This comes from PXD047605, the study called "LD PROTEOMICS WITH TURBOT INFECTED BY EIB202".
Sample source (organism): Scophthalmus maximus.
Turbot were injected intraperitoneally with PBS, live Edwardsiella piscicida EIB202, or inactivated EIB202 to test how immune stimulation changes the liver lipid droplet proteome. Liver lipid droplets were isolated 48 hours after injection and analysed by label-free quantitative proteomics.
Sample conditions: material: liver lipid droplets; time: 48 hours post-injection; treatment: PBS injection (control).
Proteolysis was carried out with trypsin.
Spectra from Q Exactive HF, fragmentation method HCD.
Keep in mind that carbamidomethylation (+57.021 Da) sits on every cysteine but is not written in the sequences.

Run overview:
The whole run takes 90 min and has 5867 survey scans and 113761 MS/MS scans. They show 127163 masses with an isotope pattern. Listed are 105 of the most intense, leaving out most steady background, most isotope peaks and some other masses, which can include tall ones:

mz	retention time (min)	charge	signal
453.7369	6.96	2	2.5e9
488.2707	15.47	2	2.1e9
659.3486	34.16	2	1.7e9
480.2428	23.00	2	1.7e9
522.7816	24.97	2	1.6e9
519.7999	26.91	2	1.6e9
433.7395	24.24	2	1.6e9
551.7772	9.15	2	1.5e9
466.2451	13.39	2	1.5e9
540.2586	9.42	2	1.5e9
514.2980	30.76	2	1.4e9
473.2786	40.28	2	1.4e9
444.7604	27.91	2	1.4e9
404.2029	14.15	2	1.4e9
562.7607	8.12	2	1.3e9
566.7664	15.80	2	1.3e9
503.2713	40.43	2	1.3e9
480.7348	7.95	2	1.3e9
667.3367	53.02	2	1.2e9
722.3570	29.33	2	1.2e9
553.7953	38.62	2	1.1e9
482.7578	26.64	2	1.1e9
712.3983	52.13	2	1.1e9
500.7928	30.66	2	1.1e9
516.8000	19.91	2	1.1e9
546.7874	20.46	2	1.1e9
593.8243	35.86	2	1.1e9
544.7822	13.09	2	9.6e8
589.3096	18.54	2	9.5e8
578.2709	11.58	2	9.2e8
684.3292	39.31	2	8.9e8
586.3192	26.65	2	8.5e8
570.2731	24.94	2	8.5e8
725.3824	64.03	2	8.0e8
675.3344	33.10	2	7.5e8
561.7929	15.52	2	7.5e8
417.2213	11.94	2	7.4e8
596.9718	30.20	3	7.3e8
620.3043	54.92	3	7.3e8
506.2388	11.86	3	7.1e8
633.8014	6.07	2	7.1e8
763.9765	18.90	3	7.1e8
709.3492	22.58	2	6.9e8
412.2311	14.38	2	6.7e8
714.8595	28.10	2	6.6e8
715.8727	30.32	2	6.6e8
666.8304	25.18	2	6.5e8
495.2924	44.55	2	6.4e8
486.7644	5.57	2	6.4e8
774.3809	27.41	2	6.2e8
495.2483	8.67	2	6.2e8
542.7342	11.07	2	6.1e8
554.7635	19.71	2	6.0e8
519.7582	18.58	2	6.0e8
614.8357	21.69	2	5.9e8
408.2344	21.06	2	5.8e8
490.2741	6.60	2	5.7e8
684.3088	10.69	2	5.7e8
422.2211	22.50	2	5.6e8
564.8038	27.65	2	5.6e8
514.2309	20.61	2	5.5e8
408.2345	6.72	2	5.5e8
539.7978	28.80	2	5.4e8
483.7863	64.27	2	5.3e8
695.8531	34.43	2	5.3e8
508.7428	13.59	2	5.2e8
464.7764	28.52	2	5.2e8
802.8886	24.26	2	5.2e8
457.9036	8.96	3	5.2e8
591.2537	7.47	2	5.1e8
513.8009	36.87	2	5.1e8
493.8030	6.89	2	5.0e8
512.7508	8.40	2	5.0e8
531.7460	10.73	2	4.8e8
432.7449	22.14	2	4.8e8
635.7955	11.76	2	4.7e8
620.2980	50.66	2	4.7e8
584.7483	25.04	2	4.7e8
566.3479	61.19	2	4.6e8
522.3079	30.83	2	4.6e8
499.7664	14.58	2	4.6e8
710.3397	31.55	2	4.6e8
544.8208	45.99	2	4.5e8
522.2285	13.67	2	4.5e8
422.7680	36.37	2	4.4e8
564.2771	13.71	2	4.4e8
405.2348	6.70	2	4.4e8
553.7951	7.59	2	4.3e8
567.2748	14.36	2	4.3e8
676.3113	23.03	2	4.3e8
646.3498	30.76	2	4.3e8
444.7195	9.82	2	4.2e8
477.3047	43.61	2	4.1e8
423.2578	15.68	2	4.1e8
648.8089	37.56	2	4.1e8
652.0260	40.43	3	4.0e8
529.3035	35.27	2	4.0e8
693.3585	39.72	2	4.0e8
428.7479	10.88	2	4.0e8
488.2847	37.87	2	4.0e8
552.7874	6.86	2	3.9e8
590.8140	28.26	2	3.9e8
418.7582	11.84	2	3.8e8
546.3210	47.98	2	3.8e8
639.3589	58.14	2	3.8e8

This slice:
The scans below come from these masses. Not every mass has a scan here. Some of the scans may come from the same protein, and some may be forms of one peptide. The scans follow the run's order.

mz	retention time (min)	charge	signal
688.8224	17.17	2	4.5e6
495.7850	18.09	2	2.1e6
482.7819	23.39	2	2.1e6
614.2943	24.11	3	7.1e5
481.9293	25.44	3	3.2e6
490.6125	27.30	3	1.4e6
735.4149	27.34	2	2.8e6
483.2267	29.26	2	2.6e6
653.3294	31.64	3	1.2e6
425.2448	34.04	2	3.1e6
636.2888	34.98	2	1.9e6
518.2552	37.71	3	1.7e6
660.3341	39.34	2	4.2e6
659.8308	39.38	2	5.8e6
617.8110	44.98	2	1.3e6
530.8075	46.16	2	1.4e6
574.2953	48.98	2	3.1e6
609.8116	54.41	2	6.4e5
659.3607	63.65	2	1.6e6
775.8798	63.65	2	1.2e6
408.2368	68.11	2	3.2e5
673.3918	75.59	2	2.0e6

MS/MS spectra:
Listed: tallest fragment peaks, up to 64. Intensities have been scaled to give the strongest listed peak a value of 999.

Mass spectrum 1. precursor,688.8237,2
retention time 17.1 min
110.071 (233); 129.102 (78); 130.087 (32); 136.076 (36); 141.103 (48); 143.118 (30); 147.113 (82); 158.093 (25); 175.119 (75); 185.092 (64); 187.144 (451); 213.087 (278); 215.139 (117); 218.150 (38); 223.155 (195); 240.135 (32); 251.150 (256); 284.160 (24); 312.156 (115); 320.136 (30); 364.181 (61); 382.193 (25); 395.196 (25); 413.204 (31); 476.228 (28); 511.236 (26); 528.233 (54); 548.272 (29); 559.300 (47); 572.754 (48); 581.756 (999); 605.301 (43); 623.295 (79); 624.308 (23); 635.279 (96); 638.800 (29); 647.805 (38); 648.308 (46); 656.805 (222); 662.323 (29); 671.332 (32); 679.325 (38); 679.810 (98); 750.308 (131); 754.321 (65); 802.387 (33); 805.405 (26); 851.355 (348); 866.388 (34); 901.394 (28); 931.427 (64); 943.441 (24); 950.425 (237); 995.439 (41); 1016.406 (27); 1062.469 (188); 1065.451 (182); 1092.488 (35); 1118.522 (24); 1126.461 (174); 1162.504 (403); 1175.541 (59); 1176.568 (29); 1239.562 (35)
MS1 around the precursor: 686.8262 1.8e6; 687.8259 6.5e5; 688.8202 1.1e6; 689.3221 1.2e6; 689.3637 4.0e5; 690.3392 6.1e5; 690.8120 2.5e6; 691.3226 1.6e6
Fragment assignments:
147.113  y1
218.150  y2
635.279  y5
750.308  y6
851.355  y7
950.425  y8
1065.451  y9
1162.504  y10
581.756  y10^2+
215.139  b2
129.102  y1-H2O
130.087  y1-NH3
572.754  y10-H2O^2+
187.144  a2
679.810  prec-H2O^2+
185.092  int. PD-CO
213.087  int. PD
312.156  int. PDV
413.204  int. PDVT
528.233  int. PDVTD
Best hit: TLPDVTDCEQAK - very high, 99%

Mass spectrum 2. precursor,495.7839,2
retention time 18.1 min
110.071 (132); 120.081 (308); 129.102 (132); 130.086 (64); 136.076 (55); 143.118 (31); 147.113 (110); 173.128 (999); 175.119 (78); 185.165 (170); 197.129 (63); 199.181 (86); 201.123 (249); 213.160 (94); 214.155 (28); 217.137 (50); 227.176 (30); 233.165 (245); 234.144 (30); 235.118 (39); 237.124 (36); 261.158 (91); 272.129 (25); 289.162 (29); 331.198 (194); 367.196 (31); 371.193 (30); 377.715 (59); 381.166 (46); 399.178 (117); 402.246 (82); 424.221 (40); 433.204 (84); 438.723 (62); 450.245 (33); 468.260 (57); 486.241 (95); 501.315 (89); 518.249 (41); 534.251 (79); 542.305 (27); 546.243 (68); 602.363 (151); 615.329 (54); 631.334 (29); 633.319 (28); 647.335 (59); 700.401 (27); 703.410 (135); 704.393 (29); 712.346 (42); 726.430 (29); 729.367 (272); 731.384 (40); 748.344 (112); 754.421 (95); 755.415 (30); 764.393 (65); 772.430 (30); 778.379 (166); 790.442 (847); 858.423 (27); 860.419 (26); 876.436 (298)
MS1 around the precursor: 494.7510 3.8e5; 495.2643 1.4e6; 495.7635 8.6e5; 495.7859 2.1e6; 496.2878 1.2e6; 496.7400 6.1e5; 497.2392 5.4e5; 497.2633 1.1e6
Fragment assignments:
175.119  y1
289.162  y2
402.246  y3
501.315  y4
602.363  y5
703.410  y6
790.442  y7
201.123  b2
772.430  y7-H2O
371.193  b4-H2O
173.128  a2
Best hit: SISTTVLNR - very high, 99%

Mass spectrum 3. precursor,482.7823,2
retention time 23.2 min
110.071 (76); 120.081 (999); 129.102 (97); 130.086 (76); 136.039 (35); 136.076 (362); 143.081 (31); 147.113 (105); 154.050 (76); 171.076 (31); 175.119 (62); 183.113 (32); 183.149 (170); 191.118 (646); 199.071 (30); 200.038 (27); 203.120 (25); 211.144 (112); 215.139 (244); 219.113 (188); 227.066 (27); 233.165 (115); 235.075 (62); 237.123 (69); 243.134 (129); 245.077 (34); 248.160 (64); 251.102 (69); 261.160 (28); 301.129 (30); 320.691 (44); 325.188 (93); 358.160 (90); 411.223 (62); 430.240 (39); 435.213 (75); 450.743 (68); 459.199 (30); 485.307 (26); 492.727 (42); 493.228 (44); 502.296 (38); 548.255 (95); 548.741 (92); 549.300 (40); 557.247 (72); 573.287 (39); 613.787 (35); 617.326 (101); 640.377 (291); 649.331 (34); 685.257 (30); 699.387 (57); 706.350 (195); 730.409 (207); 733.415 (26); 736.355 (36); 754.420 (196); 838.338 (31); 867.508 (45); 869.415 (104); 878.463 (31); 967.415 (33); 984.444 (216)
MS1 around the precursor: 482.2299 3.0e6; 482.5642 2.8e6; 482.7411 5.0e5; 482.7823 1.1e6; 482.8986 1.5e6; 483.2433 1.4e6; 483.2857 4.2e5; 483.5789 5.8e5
Fragment assignments:
175.119  y1
430.240  y4
640.377  y6
320.691  y6^2+
754.420  y7
867.508  y8
211.144  b2
325.188  b3
183.149  a2
Best hit: PLNPLAPSR - very high, 98%

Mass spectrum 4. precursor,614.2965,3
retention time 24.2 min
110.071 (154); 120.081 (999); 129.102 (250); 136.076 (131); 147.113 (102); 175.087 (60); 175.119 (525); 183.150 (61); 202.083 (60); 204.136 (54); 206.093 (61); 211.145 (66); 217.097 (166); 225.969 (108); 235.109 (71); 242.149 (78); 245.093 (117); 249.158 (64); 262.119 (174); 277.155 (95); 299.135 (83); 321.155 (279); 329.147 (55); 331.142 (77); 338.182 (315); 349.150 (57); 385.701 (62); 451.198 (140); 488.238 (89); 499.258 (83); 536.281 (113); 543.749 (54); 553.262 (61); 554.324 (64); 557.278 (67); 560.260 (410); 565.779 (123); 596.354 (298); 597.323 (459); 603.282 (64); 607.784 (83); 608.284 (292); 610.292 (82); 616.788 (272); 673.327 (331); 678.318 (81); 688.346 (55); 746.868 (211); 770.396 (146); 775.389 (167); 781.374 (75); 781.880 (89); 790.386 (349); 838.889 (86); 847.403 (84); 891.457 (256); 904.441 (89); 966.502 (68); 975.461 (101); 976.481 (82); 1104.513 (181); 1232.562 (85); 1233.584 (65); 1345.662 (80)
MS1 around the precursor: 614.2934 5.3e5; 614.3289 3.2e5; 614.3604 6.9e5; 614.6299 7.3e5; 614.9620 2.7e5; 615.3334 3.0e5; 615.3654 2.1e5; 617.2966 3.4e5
Fragment assignments:
175.119  y1
560.260  y4
688.346  y5
775.389  y6
904.441  y7
975.461  y8
488.238  y8^2+
1104.513  y9
1232.562  y10
616.788  y10^2+
1345.662  y11
673.327  y11^2+
746.868  y12^2+
790.386  y13^2+
847.403  y14^2+
262.119  b2
349.150  b3
543.749  y9-H2O^2+
607.784  y10-H2O^2+
781.374  y13-H2O^2+
781.880  y13-NH3^2+
838.889  y14-NH3^2+
245.093  b2-NH3
331.142  b3-H2O
321.155  a3
608.284  prec-H2O^3+
202.083  int. NS
217.097  int. SF-H2O
235.109  int. SF
242.149  int. IQ
329.147  int. QEA
120.081  imm. F
Best hit: FNSFIQEAESKPQCR - very high, 99%

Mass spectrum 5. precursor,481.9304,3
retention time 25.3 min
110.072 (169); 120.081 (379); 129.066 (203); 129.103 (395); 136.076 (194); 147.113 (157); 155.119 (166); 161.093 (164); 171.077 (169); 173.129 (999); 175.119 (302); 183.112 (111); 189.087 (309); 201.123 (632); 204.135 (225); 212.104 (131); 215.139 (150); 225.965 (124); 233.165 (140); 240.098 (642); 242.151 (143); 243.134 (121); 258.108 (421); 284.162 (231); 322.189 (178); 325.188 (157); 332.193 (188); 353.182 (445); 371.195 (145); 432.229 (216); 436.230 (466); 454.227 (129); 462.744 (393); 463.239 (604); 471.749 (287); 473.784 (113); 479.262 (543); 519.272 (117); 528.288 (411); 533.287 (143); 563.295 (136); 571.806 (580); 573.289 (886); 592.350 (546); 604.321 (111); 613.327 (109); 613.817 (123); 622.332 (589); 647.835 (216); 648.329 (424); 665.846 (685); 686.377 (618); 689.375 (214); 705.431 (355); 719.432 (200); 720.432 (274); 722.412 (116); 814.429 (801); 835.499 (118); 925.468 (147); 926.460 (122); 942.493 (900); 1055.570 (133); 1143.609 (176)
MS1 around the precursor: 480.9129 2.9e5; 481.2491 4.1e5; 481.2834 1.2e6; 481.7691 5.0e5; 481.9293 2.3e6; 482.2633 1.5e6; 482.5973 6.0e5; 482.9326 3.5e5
Fragment assignments:
175.119  y1
322.189  y2
436.230  y3
573.289  y4
686.377  y5
814.429  y6
942.493  y7
471.749  y7^2+
1055.570  y8
528.288  y8^2+
571.806  y9^2+
622.332  y10^2+
665.846  y11^2+
201.123  b2
925.468  y7-NH3
463.239  y7-NH3^2+
563.295  y9-NH3^2+
613.817  y10-NH3^2+
183.112  b2-H2O
284.162  b3-H2O
371.195  b4-H2O
613.327  b6-NH3
173.129  a2
161.093  int. ST-CO
171.077  int. ST-H2O
189.087  int. ST
242.151  int. IQ
110.072  imm. H
120.081  imm. F
Best hit: LSTSIQQLHNFR - very high, 99%

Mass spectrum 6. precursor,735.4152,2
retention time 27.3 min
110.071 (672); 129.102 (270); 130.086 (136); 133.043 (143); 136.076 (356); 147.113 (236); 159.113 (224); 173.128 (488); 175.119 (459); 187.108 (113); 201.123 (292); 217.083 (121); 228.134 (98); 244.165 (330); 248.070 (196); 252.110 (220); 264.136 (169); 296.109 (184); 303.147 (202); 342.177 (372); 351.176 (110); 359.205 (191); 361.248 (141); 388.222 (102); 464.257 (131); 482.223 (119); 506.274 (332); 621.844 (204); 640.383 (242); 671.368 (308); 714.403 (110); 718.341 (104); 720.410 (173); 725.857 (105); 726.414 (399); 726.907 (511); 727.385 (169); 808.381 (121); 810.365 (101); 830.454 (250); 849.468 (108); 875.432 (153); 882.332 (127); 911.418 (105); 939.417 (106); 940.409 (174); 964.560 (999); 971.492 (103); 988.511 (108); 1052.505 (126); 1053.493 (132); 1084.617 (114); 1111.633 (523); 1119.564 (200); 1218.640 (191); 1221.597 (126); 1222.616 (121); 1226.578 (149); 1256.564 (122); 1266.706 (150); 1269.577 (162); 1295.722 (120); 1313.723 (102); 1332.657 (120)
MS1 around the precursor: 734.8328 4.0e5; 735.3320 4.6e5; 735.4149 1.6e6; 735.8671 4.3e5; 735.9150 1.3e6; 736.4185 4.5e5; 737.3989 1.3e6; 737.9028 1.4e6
Relative to scan 3, this peptide measures about 505.27 Da heavier. Shared peaks include scan 3's y1 and y6. Moved by the same mass: that scan's b3 to 830.454 (b7 here).
Fragment assignments:
175.119  y1
359.205  y3
640.383  y6
964.560  y9
187.108  b2
506.274  b4
830.454  b7
464.257  b8^2+
1111.633  b10
1295.722  b12
342.177  y3-NH3
1266.706  y11-NH3
159.113  a2
726.414  prec-H2O^2+
726.907  prec-NH3^2+
136.076  imm. Y
Best hit: SVYRPLNPLAPSR - very high, 99%

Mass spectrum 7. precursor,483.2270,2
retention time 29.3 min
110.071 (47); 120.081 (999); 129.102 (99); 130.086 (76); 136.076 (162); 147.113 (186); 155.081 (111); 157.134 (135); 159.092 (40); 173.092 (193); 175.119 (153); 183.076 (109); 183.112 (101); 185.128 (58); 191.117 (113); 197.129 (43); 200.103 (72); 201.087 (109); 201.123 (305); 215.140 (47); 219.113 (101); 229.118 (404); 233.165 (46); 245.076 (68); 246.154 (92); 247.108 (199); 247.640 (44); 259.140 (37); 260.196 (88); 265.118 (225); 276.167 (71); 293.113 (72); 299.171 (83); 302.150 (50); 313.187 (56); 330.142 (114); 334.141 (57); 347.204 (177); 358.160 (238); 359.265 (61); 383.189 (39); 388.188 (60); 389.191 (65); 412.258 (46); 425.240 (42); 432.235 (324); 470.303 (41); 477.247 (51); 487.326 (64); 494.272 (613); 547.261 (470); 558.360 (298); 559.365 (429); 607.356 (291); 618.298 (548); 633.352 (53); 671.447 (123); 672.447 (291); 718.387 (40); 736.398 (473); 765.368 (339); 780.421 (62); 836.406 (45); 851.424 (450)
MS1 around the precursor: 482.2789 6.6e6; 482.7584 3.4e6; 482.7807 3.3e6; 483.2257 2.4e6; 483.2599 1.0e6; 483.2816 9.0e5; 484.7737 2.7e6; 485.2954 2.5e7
Fragment assignments:
175.119  y1
246.154  y2
432.235  y3
547.261  y4
618.298  y5
765.368  y6
383.189  y6^2+
836.406  y7
201.087  b2
183.076  b2-H2O
330.142  b3-H2O
173.092  a2
334.141  int. FAD
120.081  imm. F
159.092  imm. W
Best hit: EAFADWAR - very high, 99%
Another precursor seems to contribute: EYIAQVLK, 2+, precursor 482.28. Ions: y1 147.113, y2 260.196, b2 293.113, y3 359.265, y4 487.326, y5 558.360, y6 671.447

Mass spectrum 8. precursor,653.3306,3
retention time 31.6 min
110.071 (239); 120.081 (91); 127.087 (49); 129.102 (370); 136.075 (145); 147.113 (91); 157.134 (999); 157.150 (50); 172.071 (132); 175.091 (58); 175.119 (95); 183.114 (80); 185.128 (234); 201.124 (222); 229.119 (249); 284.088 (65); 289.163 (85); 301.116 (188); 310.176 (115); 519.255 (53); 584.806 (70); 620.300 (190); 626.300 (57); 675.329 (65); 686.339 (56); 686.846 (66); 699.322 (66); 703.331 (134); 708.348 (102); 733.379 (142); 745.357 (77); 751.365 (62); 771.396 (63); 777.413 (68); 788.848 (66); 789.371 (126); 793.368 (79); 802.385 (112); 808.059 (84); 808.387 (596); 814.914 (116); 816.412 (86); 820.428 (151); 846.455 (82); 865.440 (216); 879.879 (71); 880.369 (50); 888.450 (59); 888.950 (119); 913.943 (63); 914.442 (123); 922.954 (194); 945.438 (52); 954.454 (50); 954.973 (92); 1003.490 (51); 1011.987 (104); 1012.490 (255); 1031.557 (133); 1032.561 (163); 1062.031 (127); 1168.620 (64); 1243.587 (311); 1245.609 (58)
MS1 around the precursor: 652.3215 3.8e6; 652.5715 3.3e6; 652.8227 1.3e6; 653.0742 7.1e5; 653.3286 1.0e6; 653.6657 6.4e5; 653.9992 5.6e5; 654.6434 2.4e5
Fragment assignments:
147.113  y1
310.176  y2
703.331  y5
816.412  y6
1243.587  y10
686.339  y11^2+
771.396  y13^2+
814.914  y14^2+
865.440  y15^2+
922.954  y16^2+
229.119  b2
129.102  y1-H2O
913.943  y16-H2O^2+
914.442  y16-NH3^2+
201.124  a2
136.075  imm. Y
686.846  y11^2+ isotope
Best hit: LDTSGLKPSNELYTEYK - very high, 99%

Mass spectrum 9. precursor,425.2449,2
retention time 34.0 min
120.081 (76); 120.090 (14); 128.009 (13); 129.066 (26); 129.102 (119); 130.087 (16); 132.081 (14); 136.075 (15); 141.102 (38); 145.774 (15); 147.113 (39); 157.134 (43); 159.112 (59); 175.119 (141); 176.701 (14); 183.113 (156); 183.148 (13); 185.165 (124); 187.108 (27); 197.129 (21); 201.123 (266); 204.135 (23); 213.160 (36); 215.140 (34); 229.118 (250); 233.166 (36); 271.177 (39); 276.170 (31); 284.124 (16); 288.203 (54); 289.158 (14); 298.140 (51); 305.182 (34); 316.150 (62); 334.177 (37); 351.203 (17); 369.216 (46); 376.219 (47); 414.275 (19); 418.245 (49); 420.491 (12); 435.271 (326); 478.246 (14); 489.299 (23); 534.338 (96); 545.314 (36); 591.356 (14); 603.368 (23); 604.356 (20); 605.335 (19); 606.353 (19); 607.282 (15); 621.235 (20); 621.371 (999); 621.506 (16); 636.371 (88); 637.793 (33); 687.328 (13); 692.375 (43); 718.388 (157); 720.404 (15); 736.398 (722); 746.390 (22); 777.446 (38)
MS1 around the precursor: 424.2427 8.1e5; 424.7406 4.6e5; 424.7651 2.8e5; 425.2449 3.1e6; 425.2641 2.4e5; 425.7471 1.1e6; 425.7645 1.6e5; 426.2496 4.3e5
Fragment assignments:
175.119  y1
288.203  y2
435.271  y3
534.338  y4
621.371  y5
736.398  y6
229.118  b2
316.150  b3
271.177  y2-NH3
418.245  y3-NH3
718.388  y6-H2O
298.140  b3-H2O
201.123  a2
159.112  int. SV-CO
187.108  int. SV
334.177  int. SVF
120.081  imm. F
Best hit: LDSVFLR - very high, 99%

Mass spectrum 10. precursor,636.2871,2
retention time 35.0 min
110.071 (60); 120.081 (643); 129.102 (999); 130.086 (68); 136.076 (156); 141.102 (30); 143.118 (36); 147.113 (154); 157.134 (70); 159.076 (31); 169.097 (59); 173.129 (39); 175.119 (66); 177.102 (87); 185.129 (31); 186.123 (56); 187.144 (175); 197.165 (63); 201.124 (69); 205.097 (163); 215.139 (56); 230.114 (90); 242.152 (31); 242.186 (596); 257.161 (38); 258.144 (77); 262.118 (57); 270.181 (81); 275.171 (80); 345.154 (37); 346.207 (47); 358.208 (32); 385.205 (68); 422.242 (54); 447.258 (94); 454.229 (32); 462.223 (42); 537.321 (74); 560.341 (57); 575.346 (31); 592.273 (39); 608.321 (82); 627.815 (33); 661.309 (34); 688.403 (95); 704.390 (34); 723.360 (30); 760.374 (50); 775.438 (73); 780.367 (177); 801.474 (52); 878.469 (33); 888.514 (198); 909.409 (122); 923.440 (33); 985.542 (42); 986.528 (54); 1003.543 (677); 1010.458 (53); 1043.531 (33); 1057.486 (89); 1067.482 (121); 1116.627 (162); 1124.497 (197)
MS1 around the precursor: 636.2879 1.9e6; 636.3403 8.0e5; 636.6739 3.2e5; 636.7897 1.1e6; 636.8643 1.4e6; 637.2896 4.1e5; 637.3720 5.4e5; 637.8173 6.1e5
Fragment assignments:
147.113  y1
275.171  y2
422.242  y3
608.321  y4
780.367  y6
909.409  y7
1010.458  y8
1067.482  y9
1124.497  y10
205.097  b2
262.118  b3
129.102  y1-H2O
130.086  y1-NH3
257.161  y2-H2O
258.144  y2-NH3
345.154  b4-H2O
177.102  a2
120.081  imm. F
Best hit: FGGTEGDWFQK - very high, 99%

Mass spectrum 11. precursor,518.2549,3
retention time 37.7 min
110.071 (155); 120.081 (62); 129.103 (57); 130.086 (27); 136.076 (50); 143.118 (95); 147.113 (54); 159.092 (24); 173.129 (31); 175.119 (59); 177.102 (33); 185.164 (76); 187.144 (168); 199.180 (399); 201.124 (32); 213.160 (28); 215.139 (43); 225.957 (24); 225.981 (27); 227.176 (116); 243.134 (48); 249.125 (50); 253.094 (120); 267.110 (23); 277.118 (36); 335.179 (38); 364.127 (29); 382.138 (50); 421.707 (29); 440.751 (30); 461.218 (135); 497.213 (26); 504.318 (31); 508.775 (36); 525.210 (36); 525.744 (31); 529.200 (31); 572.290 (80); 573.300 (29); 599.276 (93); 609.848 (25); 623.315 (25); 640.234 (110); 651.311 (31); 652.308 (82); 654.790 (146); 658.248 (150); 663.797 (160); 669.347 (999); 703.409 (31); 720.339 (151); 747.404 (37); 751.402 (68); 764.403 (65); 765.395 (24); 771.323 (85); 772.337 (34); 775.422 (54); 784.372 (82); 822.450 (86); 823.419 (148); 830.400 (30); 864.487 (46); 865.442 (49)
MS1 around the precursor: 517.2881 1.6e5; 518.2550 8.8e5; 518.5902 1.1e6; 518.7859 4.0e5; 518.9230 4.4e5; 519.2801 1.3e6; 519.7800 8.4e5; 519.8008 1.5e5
Fragment assignments:
175.119  y1
572.290  y4
669.347  y5
335.179  y5^2+
784.372  y6
461.218  y7^2+
525.744  y8^2+
599.276  y9^2+
663.797  y10^2+
720.339  y11^2+
227.176  b2
654.790  y10-H2O^2+
199.180  a2
215.139  int. LE-CO
243.134  int. LE
249.125  int. EF-CO
253.094  int. HD
267.110  int. EH
277.118  int. EF
364.127  int. EHD-H2O
382.138  int. EHD
110.071  imm. H
120.081  imm. F
159.092  imm. W
Best hit: LLEFEHDPPNWR - very high, 99%

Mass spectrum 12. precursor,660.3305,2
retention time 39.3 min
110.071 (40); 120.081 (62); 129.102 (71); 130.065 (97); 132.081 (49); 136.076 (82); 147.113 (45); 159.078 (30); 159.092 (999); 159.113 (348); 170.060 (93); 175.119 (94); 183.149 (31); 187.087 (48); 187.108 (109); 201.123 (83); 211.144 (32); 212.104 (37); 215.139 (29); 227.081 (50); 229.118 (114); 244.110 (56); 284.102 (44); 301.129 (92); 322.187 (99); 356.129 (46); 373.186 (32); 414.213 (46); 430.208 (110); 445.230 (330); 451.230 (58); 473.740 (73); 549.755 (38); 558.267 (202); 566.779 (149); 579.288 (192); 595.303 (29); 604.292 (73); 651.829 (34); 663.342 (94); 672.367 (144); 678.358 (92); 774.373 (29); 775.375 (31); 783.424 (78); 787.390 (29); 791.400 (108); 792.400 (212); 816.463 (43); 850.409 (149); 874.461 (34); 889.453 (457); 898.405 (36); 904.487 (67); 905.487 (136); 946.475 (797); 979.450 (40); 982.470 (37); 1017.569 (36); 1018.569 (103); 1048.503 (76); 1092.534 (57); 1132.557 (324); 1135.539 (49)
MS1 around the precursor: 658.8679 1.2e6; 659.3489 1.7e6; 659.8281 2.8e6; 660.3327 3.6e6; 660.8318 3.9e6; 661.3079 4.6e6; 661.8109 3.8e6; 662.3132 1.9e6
Fragment assignments:
175.119  y1
322.187  y2
451.230  y3
579.288  y4
678.358  y5
792.400  y6
889.453  y7
445.230  y7^2+
946.475  y8
473.740  y8^2+
1132.557  y9
566.779  y9^2+
187.108  b2
373.186  b3
430.208  b4
775.375  y6-NH3
558.267  y9-NH3^2+
159.113  a2
212.104  int. PN
244.110  int. WG
120.081  imm. F
159.092  imm. W
Best hit: SVWGPNVQEFR with an M+1 precursor - very high, 99%

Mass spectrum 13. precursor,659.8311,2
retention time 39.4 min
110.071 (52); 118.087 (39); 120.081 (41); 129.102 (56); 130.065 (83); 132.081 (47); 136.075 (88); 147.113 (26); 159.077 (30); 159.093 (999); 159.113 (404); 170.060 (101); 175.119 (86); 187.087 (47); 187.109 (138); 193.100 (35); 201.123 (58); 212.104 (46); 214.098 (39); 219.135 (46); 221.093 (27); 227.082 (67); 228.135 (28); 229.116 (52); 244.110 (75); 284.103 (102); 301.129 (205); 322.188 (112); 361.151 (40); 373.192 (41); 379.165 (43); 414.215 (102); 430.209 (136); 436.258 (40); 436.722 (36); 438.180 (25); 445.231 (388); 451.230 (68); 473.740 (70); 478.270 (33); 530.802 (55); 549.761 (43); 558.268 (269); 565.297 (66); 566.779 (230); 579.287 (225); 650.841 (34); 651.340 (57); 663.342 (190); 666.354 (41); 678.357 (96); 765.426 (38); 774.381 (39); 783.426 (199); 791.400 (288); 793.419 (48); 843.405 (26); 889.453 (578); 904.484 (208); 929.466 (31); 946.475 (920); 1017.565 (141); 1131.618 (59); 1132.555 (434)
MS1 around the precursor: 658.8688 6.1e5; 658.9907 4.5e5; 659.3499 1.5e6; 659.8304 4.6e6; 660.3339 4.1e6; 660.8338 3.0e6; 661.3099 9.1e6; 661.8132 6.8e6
Fragment assignments:
175.119  y1
322.188  y2
451.230  y3
579.287  y4
678.357  y5
889.453  y7
445.231  y7^2+
946.475  y8
473.740  y8^2+
1132.555  y9
566.779  y9^2+
187.109  b2
373.192  b3
430.209  b4
436.722  y7-NH3^2+
558.268  y9-NH3^2+
159.113  a2
212.104  int. PN
228.135  int. VQ
244.110  int. WG
120.081  imm. F
159.093  imm. W
Best hit: SVWGPNVQEFR - very high, 99%
Another precursor seems to contribute: WNLLQGQTTTR, 2+, precursor 659.35. Ions: b2 301.129, b3 414.215, y6 663.342, y7 791.400, y8 904.484, y9 1017.565, y10 1131.618

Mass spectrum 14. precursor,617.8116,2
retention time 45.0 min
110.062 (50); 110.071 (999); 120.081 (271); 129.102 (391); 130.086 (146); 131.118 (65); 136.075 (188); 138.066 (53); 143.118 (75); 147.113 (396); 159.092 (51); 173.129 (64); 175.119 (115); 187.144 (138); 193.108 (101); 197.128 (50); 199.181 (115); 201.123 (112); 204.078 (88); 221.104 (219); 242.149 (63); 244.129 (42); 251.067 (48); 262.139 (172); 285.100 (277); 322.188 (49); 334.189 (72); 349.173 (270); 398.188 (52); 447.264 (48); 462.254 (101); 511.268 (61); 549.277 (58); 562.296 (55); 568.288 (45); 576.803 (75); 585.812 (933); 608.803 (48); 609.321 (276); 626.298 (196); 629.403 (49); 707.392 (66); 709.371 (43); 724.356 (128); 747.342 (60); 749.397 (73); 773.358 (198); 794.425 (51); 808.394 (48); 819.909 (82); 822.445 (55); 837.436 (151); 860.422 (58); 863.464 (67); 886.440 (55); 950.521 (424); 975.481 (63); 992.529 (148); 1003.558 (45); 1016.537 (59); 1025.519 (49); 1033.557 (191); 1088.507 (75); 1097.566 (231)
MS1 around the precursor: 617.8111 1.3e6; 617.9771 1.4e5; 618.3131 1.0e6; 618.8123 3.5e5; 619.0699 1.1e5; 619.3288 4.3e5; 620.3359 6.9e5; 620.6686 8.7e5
Fragment assignments:
147.113  y1
262.139  y2
349.173  y3
462.254  y4
609.321  y5
724.356  y6
837.436  y7
950.521  y8
1097.566  y9
549.277  y9^2+
285.100  b2
398.188  b3
511.268  b4
626.298  b5
773.358  b6
886.440  b7
1088.507  b9
129.102  y1-H2O
130.086  y1-NH3
244.129  y2-H2O
1033.557  y9-CH4SO
221.104  b2-CH4SO
334.189  b3-CH4SO
562.296  b5-CH4SO
822.445  b7-CH4SO
585.812  prec-CH4SO^2+
608.803  prec-H2O^2+
173.129  int. LS-CO
201.123  int. LS
110.071  imm. H
120.081  imm. F
Best hit: HM(ox)LIDFLSDK - very high, 99%

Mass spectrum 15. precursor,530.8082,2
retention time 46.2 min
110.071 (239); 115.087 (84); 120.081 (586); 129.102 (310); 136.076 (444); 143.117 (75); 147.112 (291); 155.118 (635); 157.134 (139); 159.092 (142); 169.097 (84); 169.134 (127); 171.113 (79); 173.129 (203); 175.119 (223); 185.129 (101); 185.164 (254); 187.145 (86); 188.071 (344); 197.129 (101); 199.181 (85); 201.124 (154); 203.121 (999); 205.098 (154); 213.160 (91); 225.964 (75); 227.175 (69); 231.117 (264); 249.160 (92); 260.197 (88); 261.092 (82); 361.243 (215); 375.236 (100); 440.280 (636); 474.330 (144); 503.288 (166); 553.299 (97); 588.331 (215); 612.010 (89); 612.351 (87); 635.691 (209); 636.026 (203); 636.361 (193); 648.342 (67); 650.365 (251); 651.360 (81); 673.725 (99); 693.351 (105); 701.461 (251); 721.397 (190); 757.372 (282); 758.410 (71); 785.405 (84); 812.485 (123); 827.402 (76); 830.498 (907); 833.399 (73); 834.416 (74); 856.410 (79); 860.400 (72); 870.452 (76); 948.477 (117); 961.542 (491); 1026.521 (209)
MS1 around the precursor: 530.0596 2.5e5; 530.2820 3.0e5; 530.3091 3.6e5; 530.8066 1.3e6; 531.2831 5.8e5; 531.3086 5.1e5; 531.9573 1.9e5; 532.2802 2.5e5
Fragment assignments:
147.112  y1
260.197  y2
361.243  y3
474.330  y4
701.461  y6
830.498  y7
961.542  y8
231.117  b2
129.102  y1-H2O
812.485  y7-H2O
203.121  a2
Best hit: VMENLLTLK - very high, 99%
Another precursor seems to contribute: KLEAAEDIAFQLSR, 3+, precursor 530.96. Ions: y1 175.119, y3 375.236, y5 650.365, y6 721.397, b7 757.372, b8 870.452

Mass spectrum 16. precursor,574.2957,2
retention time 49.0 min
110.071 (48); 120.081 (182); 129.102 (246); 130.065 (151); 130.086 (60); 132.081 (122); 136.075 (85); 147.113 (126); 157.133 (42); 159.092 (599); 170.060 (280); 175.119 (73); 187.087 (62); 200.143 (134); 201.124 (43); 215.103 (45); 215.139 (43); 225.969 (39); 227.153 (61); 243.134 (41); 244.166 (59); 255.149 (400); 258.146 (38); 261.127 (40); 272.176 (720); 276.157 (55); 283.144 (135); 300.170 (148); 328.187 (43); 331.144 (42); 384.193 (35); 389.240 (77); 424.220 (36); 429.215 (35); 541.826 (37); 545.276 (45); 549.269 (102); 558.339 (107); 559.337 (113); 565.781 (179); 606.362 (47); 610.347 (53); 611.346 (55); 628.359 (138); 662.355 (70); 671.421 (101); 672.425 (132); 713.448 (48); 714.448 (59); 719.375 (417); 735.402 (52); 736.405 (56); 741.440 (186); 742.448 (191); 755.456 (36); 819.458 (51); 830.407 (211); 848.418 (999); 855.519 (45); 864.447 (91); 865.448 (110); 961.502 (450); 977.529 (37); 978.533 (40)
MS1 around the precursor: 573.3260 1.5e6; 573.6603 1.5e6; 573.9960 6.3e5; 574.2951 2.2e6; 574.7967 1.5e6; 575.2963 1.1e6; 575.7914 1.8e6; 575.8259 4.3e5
Fragment assignments:
147.113  y1
276.157  y2
389.240  y3
549.269  y4
662.355  y5
719.375  y6
848.418  y7
961.502  y8
300.170  b2
429.215  b3
129.102  y1-H2O
130.086  y1-NH3
258.146  y2-H2O
830.407  y7-H2O
272.176  a2
565.781  prec-NH3^2+
215.139  int. LE-CO
243.134  int. LE
331.144  int. GLC
159.092  imm. W
Best hit: WLEGLCLEK - very high, 99%
Another precursor seems to contribute: RLWATLIEESFKPK, 3+, precursor 573.33. Ions: y2 244.166, y5 606.362, b5 628.359, y6 735.402, b6 741.440, y7 864.447, y8 977.529

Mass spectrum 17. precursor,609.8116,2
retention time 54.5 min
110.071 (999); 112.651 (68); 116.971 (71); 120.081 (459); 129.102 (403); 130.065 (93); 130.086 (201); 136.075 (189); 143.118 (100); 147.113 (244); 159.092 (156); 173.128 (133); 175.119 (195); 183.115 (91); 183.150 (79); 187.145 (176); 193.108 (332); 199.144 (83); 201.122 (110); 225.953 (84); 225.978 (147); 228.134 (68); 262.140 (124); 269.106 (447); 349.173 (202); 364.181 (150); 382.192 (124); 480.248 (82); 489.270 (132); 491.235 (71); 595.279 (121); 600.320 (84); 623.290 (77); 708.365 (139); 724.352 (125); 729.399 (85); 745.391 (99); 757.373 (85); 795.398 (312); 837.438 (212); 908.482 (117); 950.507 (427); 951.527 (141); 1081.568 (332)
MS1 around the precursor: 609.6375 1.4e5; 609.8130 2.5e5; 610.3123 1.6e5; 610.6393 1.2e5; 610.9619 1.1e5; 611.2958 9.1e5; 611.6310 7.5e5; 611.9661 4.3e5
Relative to scan 14, this peptide measures about 16.00 Da lighter. The peaks in common include scan 14's y1, y2, y3, y6 and y7. Moved by the same mass: scan 14's b2 to 269.106, b3 to 382.192, b6 to 757.373, y9 to 1081.568.
Fragment assignments:
147.113  y1
262.140  y2
349.173  y3
724.352  y6
837.438  y7
1081.568  y9
269.106  b2
382.192  b3
757.373  b6
129.102  y1-H2O
130.086  y1-NH3
364.181  b3-H2O
173.128  int. LS-CO
183.115  int. LS-H2O
201.122  int. LS
489.270  int. LIDF
110.071  imm. H
120.081  imm. F
Best hit: HMLIDFLSDK - very high, 99%

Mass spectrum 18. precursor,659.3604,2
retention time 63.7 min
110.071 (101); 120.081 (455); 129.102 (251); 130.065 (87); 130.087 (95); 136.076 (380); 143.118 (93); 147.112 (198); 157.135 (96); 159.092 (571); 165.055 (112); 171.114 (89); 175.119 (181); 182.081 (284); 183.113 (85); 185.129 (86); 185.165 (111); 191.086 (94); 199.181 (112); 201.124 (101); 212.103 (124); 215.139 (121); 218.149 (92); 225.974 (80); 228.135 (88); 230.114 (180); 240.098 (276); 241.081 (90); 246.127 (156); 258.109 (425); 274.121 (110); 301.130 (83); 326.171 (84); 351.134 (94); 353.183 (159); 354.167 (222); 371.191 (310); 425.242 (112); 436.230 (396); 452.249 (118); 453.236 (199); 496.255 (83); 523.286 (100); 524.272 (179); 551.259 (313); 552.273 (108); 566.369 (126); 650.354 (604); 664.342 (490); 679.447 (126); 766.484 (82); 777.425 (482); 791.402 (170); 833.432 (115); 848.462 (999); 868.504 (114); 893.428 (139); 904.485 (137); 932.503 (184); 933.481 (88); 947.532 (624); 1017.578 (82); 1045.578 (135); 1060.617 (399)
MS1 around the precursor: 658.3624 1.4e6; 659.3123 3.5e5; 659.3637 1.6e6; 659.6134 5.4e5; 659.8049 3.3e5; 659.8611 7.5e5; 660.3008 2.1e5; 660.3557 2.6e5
Fragment assignments:
175.119  y1
436.230  y4
551.259  y5
664.342  y6
777.425  y7
848.462  y8
947.532  y9
1060.617  y10
258.109  b2
371.191  b3
240.098  b2-H2O
241.081  b2-NH3
353.183  b3-H2O
354.167  b3-NH3
452.249  b4-H2O
453.236  b4-NH3
523.286  b5-H2O
524.272  b5-NH3
230.114  a2
650.354  prec-H2O^2+
143.118  int. VA-CO
157.135  int. AL-CO
171.114  int. VA
185.129  int. AL
120.081  imm. F
Best hit: QEIVALIN(deam)GFGR - very high, 99%

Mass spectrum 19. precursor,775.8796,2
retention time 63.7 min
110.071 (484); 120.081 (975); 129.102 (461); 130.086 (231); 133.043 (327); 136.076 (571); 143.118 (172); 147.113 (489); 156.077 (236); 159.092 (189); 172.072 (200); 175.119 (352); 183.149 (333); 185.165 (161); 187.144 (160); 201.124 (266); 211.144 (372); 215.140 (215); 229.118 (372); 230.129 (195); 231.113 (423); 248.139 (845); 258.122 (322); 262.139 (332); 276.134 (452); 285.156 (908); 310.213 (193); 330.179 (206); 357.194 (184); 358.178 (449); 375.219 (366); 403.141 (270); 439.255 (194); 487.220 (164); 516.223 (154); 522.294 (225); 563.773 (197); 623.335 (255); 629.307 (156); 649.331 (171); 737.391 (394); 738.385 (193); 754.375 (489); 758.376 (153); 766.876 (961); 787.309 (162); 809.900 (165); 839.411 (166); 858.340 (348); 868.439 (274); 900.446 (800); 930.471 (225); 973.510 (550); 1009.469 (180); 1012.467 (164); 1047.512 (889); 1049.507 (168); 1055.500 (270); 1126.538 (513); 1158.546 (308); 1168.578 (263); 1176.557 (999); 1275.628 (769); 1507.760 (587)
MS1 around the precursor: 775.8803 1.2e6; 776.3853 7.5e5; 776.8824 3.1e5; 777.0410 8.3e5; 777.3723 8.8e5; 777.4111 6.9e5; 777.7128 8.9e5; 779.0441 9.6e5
Fragment assignments:
147.113  y1
262.139  y2
375.219  y3
522.294  y4
623.335  y5
737.391  y6
900.446  y7
1047.512  y8
1275.628  y10
276.134  b2
1176.557  b9
129.102  y1-H2O
130.086  y1-NH3
629.307  y10-H2O^2+
258.122  b2-H2O
357.194  b3-H2O
358.178  b3-NH3
487.220  b4-NH3
1158.546  b9-H2O
248.139  a2
766.876  prec-H2O^2+
201.124  int. VE-CO
229.118  int. VE
120.081  imm. F
136.076  imm. Y
Best hit: QFVEFYNTFLDK - very high, 99%

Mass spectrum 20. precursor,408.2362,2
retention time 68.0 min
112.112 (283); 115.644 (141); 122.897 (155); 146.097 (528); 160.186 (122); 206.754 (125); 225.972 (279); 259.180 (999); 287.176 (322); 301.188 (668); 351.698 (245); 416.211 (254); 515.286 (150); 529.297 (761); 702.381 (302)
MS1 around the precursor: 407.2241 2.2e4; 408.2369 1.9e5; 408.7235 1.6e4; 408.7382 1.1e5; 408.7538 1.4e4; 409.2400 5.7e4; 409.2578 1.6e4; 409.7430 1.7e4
Fragment assignments: no assignments
Best hit: no reliable match

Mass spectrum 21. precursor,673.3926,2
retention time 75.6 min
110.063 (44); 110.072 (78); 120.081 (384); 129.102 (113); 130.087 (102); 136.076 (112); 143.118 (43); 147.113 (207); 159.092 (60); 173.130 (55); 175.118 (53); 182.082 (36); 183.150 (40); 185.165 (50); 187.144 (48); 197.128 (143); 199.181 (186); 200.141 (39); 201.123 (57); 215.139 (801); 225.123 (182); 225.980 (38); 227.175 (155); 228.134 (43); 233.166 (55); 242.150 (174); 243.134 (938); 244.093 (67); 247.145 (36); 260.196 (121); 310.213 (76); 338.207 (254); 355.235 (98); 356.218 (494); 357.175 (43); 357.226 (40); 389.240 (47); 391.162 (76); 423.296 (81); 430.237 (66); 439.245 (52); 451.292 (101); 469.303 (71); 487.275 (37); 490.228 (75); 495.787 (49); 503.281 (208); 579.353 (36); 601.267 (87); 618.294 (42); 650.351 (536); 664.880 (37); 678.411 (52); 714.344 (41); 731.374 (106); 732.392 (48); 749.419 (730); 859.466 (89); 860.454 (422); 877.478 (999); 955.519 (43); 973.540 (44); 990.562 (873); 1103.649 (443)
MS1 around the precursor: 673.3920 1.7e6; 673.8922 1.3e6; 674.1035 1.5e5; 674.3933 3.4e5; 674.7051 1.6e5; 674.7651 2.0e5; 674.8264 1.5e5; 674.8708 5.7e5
Fragment assignments:
147.113  y1
260.196  y2
389.240  y3
503.281  y4
650.351  y5
749.419  y6
877.478  y7
439.245  y7^2+
990.562  y8
495.787  y8^2+
1103.649  y9
243.134  b2
356.218  b3
469.303  b4
129.102  y1-H2O
130.087  y1-NH3
732.392  y6-NH3
859.466  y7-H2O
860.454  y7-NH3
430.237  y7-H2O^2+
973.540  y8-NH3
487.275  y8-NH3^2+
225.123  b2-H2O
338.207  b3-H2O
451.292  b4-H2O
579.353  b5-H2O
215.139  a2
664.880  prec-NH3^2+
199.181  int. LL-CO
200.141  int. QV-CO
227.175  int. LL
228.134  int. QV
242.150  int. LQ
244.093  int. NE
247.145  int. VF
355.235  int. LLQ
357.175  int. NEI
391.162  int. FNE
490.228  int. VFNE
120.081  imm. F
Best hit: ELLLQVFNEIK - very high, 99%

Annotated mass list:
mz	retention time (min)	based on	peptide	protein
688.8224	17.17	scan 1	TLPDVTDCEQAK	Putative ERO1-like protein beta (A0A2U9BM30)
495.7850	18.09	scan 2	SISTTVLNR	arhgef1
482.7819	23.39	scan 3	PLNPLAPSR	Putative ERO1-like protein beta (A0A2U9BM30)
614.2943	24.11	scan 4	FNSFIQEAESKPQCR	arhgef1
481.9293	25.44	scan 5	LSTSIQQLHNFR	Putative ERO1-like protein beta (A0A2U9BM30)
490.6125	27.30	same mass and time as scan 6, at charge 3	SVYRPLNPLAPSR	Putative ERO1-like protein beta (A0A2U9BM30)
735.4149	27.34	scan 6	SVYRPLNPLAPSR	Putative ERO1-like protein beta (A0A2U9BM30)
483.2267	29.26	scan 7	EAFADWAR	Putative ERO1-like protein beta (A0A2U9BM30)
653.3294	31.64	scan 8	LDTSGLKPSNELYTEYK	arhgef1
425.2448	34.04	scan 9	LDSVFLR	arhgef1
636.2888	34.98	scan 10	FGGTEGDWFQK	arhgef1
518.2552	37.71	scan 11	LLEFEHDPPNWR	arhgef1
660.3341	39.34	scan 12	SVWGPNVQEFR with an M+1 precursor	Putative ERO1-like protein beta (A0A2U9BM30)
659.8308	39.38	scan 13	SVWGPNVQEFR	Putative ERO1-like protein beta (A0A2U9BM30)
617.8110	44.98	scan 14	HM(ox)LIDFLSDK	arhgef1
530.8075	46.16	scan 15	VMENLLTLK	arhgef1
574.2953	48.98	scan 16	WLEGLCLEK	Putative ERO1-like protein beta (A0A2U9BM30)
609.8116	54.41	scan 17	HMLIDFLSDK	arhgef1
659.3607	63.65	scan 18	QEIVALIN(deam)GFGR	Putative ERO1-like protein beta (A0A2U9BM30)
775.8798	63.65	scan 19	QFVEFYNTFLDK	arhgef1
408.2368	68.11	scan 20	not assigned	-
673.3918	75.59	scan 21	ELLLQVFNEIK	Putative ERO1-like protein beta (A0A2U9BM30)

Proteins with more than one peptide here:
- Scans 1, 3, 5, 6, 7, 12, 13, 16, 18 and 21: 9 peptides of Putative ERO1-like protein beta (SMAX5B_021192, A0A2U9BM30). These scans cover residues 150-161, 176-183, 239-251, 262-270, 301-311, 368-378 and 464-487 of its 494 residues.
- Scans 2, 4, 8, 9, 10, 11, 14, 15, 17 and 19: 9 peptides of Rho guanine nucleotide exchange factor (GEF) 1 (arhgef1, A0A8D3DAU2). These scans cover residues 106-117, 504-515, 607-626, 652-666, 724-732, 738-754, 825-831 and 935-944 of its 1094 residues.